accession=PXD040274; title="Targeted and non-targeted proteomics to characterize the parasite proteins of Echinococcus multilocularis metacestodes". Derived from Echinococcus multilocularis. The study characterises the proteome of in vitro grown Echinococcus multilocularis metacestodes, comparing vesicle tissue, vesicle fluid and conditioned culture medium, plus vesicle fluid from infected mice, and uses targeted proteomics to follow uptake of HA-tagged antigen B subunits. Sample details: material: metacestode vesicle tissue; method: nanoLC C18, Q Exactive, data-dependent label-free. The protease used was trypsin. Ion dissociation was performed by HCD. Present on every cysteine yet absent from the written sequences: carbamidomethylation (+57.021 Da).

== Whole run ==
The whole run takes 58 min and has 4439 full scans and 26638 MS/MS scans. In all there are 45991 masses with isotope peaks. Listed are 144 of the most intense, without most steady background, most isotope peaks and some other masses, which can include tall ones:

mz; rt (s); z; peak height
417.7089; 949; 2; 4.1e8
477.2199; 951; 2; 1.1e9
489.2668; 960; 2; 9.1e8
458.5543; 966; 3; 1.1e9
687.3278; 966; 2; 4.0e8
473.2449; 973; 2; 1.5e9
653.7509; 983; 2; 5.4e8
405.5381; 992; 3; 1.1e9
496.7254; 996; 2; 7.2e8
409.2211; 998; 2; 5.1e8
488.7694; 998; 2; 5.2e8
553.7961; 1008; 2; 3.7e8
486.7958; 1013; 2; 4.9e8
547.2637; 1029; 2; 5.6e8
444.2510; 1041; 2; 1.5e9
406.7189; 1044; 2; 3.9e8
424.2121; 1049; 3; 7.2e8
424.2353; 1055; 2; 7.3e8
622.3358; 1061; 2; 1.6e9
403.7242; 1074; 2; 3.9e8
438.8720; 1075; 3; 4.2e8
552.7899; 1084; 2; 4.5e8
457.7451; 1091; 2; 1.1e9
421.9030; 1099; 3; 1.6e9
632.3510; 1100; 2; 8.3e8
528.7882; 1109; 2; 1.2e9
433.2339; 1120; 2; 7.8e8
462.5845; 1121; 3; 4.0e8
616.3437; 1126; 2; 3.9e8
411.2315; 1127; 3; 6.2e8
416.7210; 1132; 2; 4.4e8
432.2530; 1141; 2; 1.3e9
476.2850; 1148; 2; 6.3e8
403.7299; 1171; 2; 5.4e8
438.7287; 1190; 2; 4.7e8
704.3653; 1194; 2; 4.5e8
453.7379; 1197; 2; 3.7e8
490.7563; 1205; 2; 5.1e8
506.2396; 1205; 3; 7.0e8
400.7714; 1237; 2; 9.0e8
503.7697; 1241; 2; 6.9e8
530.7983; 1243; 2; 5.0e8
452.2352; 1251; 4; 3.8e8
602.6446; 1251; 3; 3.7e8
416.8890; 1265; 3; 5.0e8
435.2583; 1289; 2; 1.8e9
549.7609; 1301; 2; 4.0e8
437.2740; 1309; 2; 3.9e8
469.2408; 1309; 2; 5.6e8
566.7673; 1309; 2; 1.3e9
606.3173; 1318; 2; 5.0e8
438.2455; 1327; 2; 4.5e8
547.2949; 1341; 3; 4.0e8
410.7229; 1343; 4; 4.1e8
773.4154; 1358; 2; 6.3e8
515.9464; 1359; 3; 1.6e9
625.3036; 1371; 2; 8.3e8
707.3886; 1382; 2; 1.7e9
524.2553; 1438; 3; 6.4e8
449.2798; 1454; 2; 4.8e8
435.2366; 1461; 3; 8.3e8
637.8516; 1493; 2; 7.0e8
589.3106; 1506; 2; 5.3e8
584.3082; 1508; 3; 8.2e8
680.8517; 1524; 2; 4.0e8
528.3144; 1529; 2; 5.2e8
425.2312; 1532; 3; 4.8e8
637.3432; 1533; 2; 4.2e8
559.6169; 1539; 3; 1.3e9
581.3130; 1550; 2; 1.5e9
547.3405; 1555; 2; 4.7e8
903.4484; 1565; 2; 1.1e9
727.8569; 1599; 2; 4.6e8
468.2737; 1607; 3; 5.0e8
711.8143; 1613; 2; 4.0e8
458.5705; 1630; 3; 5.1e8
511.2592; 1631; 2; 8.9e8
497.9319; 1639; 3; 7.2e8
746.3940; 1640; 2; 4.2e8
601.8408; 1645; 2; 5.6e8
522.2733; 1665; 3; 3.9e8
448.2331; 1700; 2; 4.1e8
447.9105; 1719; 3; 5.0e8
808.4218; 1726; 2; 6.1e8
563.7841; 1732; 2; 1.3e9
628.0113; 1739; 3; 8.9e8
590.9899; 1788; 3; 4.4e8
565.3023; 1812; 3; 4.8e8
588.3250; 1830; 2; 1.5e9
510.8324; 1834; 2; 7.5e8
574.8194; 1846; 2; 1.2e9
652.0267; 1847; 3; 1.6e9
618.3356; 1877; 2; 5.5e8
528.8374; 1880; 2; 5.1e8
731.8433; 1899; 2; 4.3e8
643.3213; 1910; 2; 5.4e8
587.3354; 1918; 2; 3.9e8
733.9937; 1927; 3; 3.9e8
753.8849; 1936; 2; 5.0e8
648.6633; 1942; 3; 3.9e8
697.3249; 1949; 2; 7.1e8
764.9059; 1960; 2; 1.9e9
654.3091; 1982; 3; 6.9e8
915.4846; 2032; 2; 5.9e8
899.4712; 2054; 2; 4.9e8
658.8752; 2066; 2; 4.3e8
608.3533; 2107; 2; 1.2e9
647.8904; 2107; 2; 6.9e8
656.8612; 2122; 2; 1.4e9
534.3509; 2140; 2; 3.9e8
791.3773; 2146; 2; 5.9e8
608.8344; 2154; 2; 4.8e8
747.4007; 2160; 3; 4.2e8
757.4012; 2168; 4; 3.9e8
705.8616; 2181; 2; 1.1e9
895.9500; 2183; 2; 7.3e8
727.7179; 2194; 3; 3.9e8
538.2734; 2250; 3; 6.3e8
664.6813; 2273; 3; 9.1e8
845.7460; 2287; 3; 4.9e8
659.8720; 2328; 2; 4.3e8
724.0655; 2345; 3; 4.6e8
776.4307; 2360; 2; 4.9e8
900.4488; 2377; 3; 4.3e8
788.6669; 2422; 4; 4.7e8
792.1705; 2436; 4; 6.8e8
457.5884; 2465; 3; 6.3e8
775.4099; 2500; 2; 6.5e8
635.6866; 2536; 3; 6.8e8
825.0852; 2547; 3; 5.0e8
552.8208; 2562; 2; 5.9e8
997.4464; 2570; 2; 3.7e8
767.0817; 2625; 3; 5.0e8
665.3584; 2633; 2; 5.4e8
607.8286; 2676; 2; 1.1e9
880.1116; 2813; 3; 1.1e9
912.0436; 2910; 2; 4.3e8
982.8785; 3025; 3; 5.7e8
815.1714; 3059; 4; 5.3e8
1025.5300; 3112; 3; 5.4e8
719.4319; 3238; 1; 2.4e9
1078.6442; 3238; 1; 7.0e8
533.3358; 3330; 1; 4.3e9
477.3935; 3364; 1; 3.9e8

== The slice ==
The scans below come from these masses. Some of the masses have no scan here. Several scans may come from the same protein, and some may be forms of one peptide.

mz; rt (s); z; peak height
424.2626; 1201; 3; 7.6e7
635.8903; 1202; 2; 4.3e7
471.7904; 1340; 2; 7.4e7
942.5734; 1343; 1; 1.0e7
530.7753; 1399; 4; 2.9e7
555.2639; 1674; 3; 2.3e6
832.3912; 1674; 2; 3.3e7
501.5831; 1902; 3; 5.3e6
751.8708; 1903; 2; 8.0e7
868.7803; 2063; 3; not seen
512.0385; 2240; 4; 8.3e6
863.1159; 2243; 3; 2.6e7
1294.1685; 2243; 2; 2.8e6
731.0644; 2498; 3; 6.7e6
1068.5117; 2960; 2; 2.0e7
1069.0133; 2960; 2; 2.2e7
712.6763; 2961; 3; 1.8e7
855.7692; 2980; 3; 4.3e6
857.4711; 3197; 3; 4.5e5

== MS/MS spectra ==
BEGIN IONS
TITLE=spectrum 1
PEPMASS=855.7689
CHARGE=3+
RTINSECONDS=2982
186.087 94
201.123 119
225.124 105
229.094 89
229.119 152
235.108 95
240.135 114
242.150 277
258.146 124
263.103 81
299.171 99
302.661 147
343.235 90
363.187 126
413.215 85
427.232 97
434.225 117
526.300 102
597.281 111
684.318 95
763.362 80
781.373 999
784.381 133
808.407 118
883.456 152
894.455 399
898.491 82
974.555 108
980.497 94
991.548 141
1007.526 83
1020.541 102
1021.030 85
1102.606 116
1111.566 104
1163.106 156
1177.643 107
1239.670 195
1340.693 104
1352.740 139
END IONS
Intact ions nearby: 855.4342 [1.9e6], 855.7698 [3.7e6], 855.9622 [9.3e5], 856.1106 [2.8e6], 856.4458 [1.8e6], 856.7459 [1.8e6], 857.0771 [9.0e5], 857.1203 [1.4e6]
Assignments: 186.087 = int(GQ), 201.123 = int(VE-CO), 229.094 = int(NN), 229.119 = int(VE), 235.108 = int(YA), 258.146 = y2-H2O+, 263.103 = int(DF), 299.171 = b3+, 363.187 = y3+, 413.215 = int(GQQV), 427.232 = b4+, 434.225 = y4+, 526.300 = b5+, 597.281 = y5+, 684.318 = y6+, 763.362 = y7-H2O+, 781.373 = y7+, 784.381 = b7+, 883.456 = b8+, 894.455 = y8+, 1007.526 = y9+, 1111.566 = b10+
Ranked matches:
#1 LGQQVEEVIDFANNLLPSYASEK with an M+1 precursor - strong

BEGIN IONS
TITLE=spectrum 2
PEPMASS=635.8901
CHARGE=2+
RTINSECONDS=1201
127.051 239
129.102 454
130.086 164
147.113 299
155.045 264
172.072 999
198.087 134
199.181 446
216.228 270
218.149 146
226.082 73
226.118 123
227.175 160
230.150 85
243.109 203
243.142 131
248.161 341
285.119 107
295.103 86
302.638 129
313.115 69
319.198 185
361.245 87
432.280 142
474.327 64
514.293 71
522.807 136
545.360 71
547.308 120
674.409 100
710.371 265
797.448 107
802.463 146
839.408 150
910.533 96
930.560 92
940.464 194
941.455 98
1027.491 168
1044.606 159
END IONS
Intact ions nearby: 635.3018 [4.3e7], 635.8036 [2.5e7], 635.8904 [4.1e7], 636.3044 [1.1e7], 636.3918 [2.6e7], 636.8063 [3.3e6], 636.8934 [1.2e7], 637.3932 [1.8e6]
Assignments: 129.102 = y1-H2O+, 130.086 = y1-NH3+, 147.113 = y1+, 199.181 = a2+, 227.175 = b2+, 230.150 = y2-H2O+, 248.161 = y2+, 361.245 = y3+, 474.327 = y4+, 514.293 = y9-NH3++, 522.807 = y9++, 545.360 = y5+, 674.409 = y6+, 797.448 = b7+, 802.463 = y7+, 910.533 = b8+, 930.560 = y8+, 1044.606 = y9+
Ranked matches:
#1 LINKQEALITK - very strong
Probably mixed in: GNASTEYDLTAK, 2+, precursor 635.30. Ions: 172.072 = b2+, 218.149 = y2+, 243.109 = b3+, 319.198 = y3+, 432.280 = y4+, 547.308 = y5+, 710.371 = y6+, 839.408 = y7+, 940.464 = y8+, 1027.491 = y9+

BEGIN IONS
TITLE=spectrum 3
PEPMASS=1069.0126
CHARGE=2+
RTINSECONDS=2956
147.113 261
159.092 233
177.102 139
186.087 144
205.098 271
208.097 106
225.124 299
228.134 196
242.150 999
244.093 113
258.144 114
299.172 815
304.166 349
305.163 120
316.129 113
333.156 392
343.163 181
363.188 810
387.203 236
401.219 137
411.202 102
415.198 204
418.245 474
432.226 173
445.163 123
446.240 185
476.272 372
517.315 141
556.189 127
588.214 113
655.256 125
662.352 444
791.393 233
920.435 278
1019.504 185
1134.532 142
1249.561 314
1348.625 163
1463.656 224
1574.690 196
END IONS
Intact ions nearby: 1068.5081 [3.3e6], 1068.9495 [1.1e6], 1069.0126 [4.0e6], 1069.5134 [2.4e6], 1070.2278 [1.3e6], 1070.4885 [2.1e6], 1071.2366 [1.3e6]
Assignments: 147.113 = y1+, 159.092 = imm. W, 177.102 = int(GF-CO), 186.087 = int(QG), 205.098 = int(GF), 225.124 = b2-NH3+, 228.134 = int(VQ), 242.150 = b2+, 244.093 = int(QD), 258.144 = y2-H2O+, 299.172 = b3+, 304.166 = int(GFV), 316.129 = int(EW), 333.156 = int(QGF), 343.163 = int(VQD), 363.188 = y3+, 387.203 = int(WIS), 418.245 = a4+, 432.226 = int(QGFV), 446.240 = b4+, 476.272 = y4+, 662.352 = y5+, 791.393 = y6+, 920.435 = y7+, 1019.504 = y8+, 1134.532 = y9+, 1249.561 = y10+, 1348.625 = y11+, 1463.656 = y12+, 1574.690 = y13-NH3+
Ranked matches:
#1 LQGFVQDVDDVEEWISEK with an M+1 precursor - very strong

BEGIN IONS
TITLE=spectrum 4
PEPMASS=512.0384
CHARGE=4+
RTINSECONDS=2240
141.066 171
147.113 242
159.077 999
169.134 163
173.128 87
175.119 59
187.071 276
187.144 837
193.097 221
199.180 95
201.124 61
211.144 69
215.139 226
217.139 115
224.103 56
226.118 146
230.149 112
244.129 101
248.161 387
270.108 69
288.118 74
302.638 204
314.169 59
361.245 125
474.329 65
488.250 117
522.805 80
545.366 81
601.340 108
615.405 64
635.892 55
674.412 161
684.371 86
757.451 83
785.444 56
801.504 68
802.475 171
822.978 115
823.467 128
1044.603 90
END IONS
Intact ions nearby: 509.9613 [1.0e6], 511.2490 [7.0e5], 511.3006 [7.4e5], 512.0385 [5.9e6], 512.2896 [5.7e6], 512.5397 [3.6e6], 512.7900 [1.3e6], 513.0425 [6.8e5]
Compared with scan 2, this peptide measures about 774.36 Da heavier. Recurring here: scan 2's y2+, y3+, y4+, y5+, y6+, y7+, y9+ and y9++.
Assignments: 147.113 = y1+, 159.077 = a2+, 187.071 = b2+, 187.144 = int(TL-CO), 215.139 = int(TL), 230.149 = y2-H2O+, 244.129 = int(DK), 248.161 = y2+, 270.108 = b3-H2O+, 288.118 = b3+, 314.169 = int(EAL), 361.245 = y3+, 474.329 = y4+, 522.805 = y9++, 545.366 = y5+, 635.892 = y11++, 674.412 = y6+, 757.451 = y13++, 785.444 = y7-NH3+, 802.475 = y7+, 822.978 = y14++, 1044.603 = y9+
Ranked matches:
#1 DATLMDKLINKQEALITK - very strong

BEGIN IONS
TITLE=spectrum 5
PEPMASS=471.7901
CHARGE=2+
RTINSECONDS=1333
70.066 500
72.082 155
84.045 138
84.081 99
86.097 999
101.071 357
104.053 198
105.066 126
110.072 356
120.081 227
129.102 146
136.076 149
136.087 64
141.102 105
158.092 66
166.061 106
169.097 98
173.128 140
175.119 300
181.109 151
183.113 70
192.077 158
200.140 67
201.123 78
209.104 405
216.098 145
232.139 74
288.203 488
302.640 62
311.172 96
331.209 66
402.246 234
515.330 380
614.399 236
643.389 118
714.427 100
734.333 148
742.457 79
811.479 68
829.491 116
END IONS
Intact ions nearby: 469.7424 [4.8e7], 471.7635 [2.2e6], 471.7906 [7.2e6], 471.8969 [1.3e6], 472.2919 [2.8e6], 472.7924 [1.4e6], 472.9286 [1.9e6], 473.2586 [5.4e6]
Assignments: 72.082 = imm. V, 84.045 = imm. Q-NH3, 86.097 = imm. L/I, 101.071 = imm. Q, 158.092 = y1-NH3+, 173.128 = a2+, 175.119 = y1+, 183.113 = b2-H2O+, 201.123 = b2+, 216.098 = int(SQ), 232.139 = y2+, 311.172 = b3-H2O+, 331.209 = y3+, 402.246 = y4+, 515.330 = y5+, 614.399 = y6+, 742.457 = y7+, 811.479 = y8-H2O+, 829.491 = y8+
Ranked matches:
#1 ISQVIAVGR - very strong

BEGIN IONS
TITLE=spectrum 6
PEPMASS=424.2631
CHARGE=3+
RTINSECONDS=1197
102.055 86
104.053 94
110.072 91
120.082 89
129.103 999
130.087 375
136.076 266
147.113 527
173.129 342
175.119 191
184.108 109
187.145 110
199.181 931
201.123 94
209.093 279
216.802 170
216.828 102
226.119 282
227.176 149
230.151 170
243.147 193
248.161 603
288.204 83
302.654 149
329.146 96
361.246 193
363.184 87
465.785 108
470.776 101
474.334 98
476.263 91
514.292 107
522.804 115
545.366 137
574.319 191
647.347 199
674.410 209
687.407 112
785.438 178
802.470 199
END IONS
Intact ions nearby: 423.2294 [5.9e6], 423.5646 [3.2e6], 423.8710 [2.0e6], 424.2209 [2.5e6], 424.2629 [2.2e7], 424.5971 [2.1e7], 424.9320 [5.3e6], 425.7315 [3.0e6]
Same neutral mass as scan 2, in a different charge state and at about the same time. The peaks in common include scan 2's y1+, y2+, y3+, y4+, y5+, y6+, y7+ and y9++.
Assignments: 102.055 = imm. E, 129.103 = y1-H2O+, 130.087 = y1-NH3+, 147.113 = y1+, 199.181 = a2+, 227.176 = b2+, 230.151 = y2-H2O+, 243.147 = int(NK), 248.161 = y2+, 329.146 = int(QEA), 361.246 = y3+, 465.785 = y8++, 474.334 = y4+, 514.292 = y9-NH3++, 522.804 = y9++, 545.366 = y5+, 674.410 = y6+, 785.438 = y7-NH3+, 802.470 = y7+
Ranked matches:
#1 LINKQEALITK - very strong

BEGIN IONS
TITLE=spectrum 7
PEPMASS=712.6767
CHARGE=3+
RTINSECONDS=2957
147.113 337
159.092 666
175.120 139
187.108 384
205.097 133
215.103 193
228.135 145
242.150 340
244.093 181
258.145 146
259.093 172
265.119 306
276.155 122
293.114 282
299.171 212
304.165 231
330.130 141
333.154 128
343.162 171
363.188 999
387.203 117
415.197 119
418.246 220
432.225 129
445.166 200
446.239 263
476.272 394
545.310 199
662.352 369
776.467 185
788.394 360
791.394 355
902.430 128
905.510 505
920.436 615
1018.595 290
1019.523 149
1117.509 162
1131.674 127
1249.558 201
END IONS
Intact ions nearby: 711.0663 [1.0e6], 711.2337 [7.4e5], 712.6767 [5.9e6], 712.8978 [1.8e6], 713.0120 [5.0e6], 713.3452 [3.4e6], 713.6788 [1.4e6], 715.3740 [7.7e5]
Assignments: 147.113 = y1+, 159.092 = imm. W, 187.108 = int(DV-CO), 205.097 = int(GF), 215.103 = int(DV), 228.135 = int(VQ), 242.150 = b2+, 244.093 = int(QD), 258.145 = y2-H2O+, 259.093 = int(EE), 276.155 = y2+, 299.171 = b3+, 304.165 = int(GFV), 330.130 = int(DVD), 333.154 = int(QGF), 343.162 = int(VQD), 363.188 = y3+, 387.203 = int(WIS), 418.246 = a4+, 432.225 = int(QGFV), 446.239 = b4+, 476.272 = y4+, 545.310 = b5+, 662.352 = y5+, 788.394 = b7+, 791.394 = y6+, 902.430 = y7-H2O+, 920.436 = y7+, 1117.509 = b10+, 1249.558 = y10+
Ranked matches:
#1 LQGFVQDVDDVEEWISEK - very strong

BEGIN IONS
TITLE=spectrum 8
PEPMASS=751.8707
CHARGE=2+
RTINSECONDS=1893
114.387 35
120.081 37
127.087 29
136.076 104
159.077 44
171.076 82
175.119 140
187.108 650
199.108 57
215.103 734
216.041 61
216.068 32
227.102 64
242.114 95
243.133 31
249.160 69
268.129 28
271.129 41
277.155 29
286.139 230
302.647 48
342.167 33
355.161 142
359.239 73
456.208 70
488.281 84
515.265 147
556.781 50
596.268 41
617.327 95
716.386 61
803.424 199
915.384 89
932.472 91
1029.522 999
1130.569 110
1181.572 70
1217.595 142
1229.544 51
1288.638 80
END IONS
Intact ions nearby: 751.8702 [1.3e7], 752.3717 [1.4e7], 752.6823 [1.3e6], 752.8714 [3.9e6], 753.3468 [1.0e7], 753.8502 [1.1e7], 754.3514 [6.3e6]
Assignments: 159.077 = int(AS), 175.119 = y1+, 187.108 = a2+, 199.108 = int(TP), 215.103 = b2+, 227.102 = int(PE), 268.129 = b3-H2O+, 286.139 = b3+, 355.161 = b4-H2O+, 359.239 = y3+, 456.208 = b5-H2O+, 488.281 = y4+, 515.265 = y9++, 556.781 = y10-H2O++, 617.327 = y5+, 716.386 = y6+, 803.424 = y7+, 932.472 = y8+, 1029.522 = y9+, 1130.569 = y10+, 1217.595 = y11+, 1288.638 = y12+
Ranked matches:
#1 DVASTPESVEEALR - very strong

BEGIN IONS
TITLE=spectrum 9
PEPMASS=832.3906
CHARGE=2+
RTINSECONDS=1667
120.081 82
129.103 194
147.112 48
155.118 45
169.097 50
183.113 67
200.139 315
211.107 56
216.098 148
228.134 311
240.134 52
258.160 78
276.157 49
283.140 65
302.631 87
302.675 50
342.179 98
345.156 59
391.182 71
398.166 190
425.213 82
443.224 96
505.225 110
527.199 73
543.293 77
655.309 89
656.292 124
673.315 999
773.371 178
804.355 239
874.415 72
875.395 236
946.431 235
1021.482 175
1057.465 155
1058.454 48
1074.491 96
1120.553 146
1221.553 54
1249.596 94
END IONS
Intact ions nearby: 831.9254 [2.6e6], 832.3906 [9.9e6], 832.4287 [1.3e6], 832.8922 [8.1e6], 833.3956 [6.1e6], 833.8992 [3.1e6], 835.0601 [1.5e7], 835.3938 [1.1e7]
Assignments: 120.081 = imm. F, 129.103 = y1-H2O+, 147.112 = y1+, 169.097 = int(PA), 200.139 = a2+, 211.107 = b2-NH3+, 216.098 = int(NT), 228.134 = b2+, 276.157 = y2+, 283.140 = int(PAN), 342.179 = b3+, 391.182 = y3+, 398.166 = int(PAND), 425.213 = b4-H2O+, 443.224 = b4+, 505.225 = y4+, 655.309 = y6-H2O+, 656.292 = y6-NH3+, 673.315 = y6+, 804.355 = y7+, 875.395 = y8+, 946.431 = y9+, 1057.465 = y10-NH3+, 1074.491 = y10+, 1221.553 = y11+
Ranked matches:
#1 NLNTFQAAMPANDEK - very strong

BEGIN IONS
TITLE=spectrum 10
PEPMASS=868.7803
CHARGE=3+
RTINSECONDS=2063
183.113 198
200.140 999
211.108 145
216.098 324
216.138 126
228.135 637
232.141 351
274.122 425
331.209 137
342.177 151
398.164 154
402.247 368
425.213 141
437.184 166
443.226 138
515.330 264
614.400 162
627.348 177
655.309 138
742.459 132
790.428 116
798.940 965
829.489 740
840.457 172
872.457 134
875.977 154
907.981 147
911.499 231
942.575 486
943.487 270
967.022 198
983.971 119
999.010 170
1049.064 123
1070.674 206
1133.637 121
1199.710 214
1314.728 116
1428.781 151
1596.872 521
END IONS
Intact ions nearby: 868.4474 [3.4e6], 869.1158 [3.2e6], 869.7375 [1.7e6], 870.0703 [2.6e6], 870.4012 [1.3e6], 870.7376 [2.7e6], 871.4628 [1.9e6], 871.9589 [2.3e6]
Assignments: 200.140 = a2+, 211.108 = b2-NH3+, 216.098 = int(NT), 228.135 = b2+, 232.141 = y2+, 331.209 = y3+, 342.177 = b3+, 398.164 = int(PAND), 402.247 = y4+, 425.213 = b4-H2O+, 443.226 = b4+, 515.330 = y5+, 614.400 = y6+, 655.309 = int(PANDEK), 742.459 = y7+, 790.428 = y15-NH3++, 798.940 = y15++, 829.489 = y8+, 840.457 = y16-CH4SO++, 872.457 = y16++, 875.977 = y17-CH4SO++, 907.981 = y17++, 911.499 = y18-CH4SO++, 942.575 = y9+, 943.487 = y18++, 999.010 = y19-NH3++, 1070.674 = y10+, 1199.710 = y11+, 1314.728 = y12+, 1428.781 = y13+, 1596.872 = y15+
Ranked matches:
#1 NLNTFQAAM[+15.9949]PANDEKISQVIAVGR with an M+1 precursor - very strong

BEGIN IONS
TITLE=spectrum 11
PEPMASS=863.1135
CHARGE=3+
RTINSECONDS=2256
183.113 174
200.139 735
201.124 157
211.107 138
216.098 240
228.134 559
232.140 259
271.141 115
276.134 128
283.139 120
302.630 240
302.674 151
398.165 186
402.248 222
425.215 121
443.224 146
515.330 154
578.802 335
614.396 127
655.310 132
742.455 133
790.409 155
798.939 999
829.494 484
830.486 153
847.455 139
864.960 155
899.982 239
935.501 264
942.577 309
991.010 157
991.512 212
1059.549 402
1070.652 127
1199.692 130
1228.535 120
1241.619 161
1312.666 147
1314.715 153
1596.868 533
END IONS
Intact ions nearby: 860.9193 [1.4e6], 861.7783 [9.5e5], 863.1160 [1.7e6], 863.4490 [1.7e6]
Relative to scan 9, this peptide measures about 923.55 Da heavier. The peaks in common include that scan's b2+ and b4+. Moved by the same mass: that scan's y1+ to 1070.652 (y10+ here), y2+ to 1199.692 (y11+ here), y3+ to 1314.715 (y12+ here), y6+ to 1596.868 (y15+ here).
Assignments: 183.113 = int(IS-H2O), 200.139 = a2+, 201.124 = int(IS), 211.107 = b2-NH3+, 216.098 = int(NT), 228.134 = b2+, 232.140 = y2+, 271.141 = int(QAA), 276.134 = int(FQ), 283.139 = int(PAN), 398.165 = int(PAND), 402.248 = y4+, 425.215 = b4-H2O+, 443.224 = b4+, 515.330 = y5+, 614.396 = y6+, 742.455 = y7+, 798.939 = y15++, 829.494 = y8+, 899.982 = y17++, 935.501 = y18++, 942.577 = y9+, 991.010 = y19-NH3++, 991.512 = y19-NH3++ M+1, 1070.652 = y10+, 1199.692 = y11+, 1314.715 = y12+, 1596.868 = y15+
Ranked matches:
#1 NLNTFQAAMPANDEKISQVIAVGR - very strong

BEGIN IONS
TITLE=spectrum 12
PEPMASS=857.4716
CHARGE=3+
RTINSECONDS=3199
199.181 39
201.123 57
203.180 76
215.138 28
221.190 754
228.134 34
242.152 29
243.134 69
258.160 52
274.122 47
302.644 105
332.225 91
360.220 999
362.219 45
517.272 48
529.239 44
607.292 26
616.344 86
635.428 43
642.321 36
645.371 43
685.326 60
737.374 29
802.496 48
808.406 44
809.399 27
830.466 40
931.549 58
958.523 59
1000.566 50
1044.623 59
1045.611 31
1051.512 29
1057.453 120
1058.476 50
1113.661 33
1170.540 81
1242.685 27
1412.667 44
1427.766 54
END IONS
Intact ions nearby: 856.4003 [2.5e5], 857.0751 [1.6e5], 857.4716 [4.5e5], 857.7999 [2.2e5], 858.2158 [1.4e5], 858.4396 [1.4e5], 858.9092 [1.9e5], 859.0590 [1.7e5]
Assignments: 529.239 = b9++, 642.321 = b11++, 685.326 = b6+, 802.496 = y7+, 931.549 = y8+, 1044.623 = y9+, 1057.453 = b9+, 1170.540 = b10+, 1412.667 = b12+
Ranked matches:
#1 DRVNEAWADLLELIETSIQLLK with an M+1 precursor - strong

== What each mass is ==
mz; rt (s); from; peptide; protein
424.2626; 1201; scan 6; LINKQEALITK; Spectrin beta chain (A0A068YF82)
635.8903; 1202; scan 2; LINKQEALITK; Spectrin beta chain (A0A068YF82)
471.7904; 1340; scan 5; ISQVIAVGR; Spectrin beta chain (A0A068YF82)
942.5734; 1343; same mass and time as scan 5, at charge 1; ISQVIAVGR; Spectrin beta chain (A0A068YF82)
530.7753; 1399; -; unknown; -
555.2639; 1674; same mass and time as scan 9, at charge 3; NLNTFQAAMPANDEK; Spectrin beta chain (A0A068YF82)
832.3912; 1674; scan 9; NLNTFQAAMPANDEK; Spectrin beta chain (A0A068YF82)
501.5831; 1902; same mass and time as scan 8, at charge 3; DVASTPESVEEALR; Spectrin beta chain (A0A068YF82)
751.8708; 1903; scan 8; DVASTPESVEEALR; Spectrin beta chain (A0A068YF82)
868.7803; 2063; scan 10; NLNTFQAAM[+15.9949]PANDEKISQVIAVGR with an M+1 precursor; Spectrin beta chain (A0A068YF82)
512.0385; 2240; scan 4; DATLMDKLINKQEALITK; Spectrin beta chain (A0A068YF82)
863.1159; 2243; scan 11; NLNTFQAAMPANDEKISQVIAVGR; Spectrin beta chain (A0A068YF82)
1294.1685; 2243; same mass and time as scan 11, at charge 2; NLNTFQAAMPANDEKISQVIAVGR; Spectrin beta chain (A0A068YF82)
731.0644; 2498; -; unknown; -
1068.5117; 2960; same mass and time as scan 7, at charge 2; LQGFVQDVDDVEEWISEK; Spectrin beta chain (A0A068YF82)
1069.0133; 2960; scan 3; LQGFVQDVDDVEEWISEK with an M+1 precursor; Spectrin beta chain (A0A068YF82)
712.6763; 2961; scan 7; LQGFVQDVDDVEEWISEK; Spectrin beta chain (A0A068YF82)
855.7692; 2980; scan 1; LGQQVEEVIDFANNLLPSYASEK with an M+1 precursor; Spectrin beta chain (A0A068YF82)
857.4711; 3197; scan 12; DRVNEAWADLLELIETSIQLLK with an M+1 precursor; Spectrin beta chain (A0A068YF82)

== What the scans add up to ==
- Scans 1, 2, 3, 4, 5, 6, 7, 8, 9, 10, 11 and 12: 9 peptides of Spectrin beta chain (EmuJ_000849000, A0A068YF82). These scans cover residues 1169-1224, 1268-1285, 1778-1799 and 1853-1875 of its 2332 residues.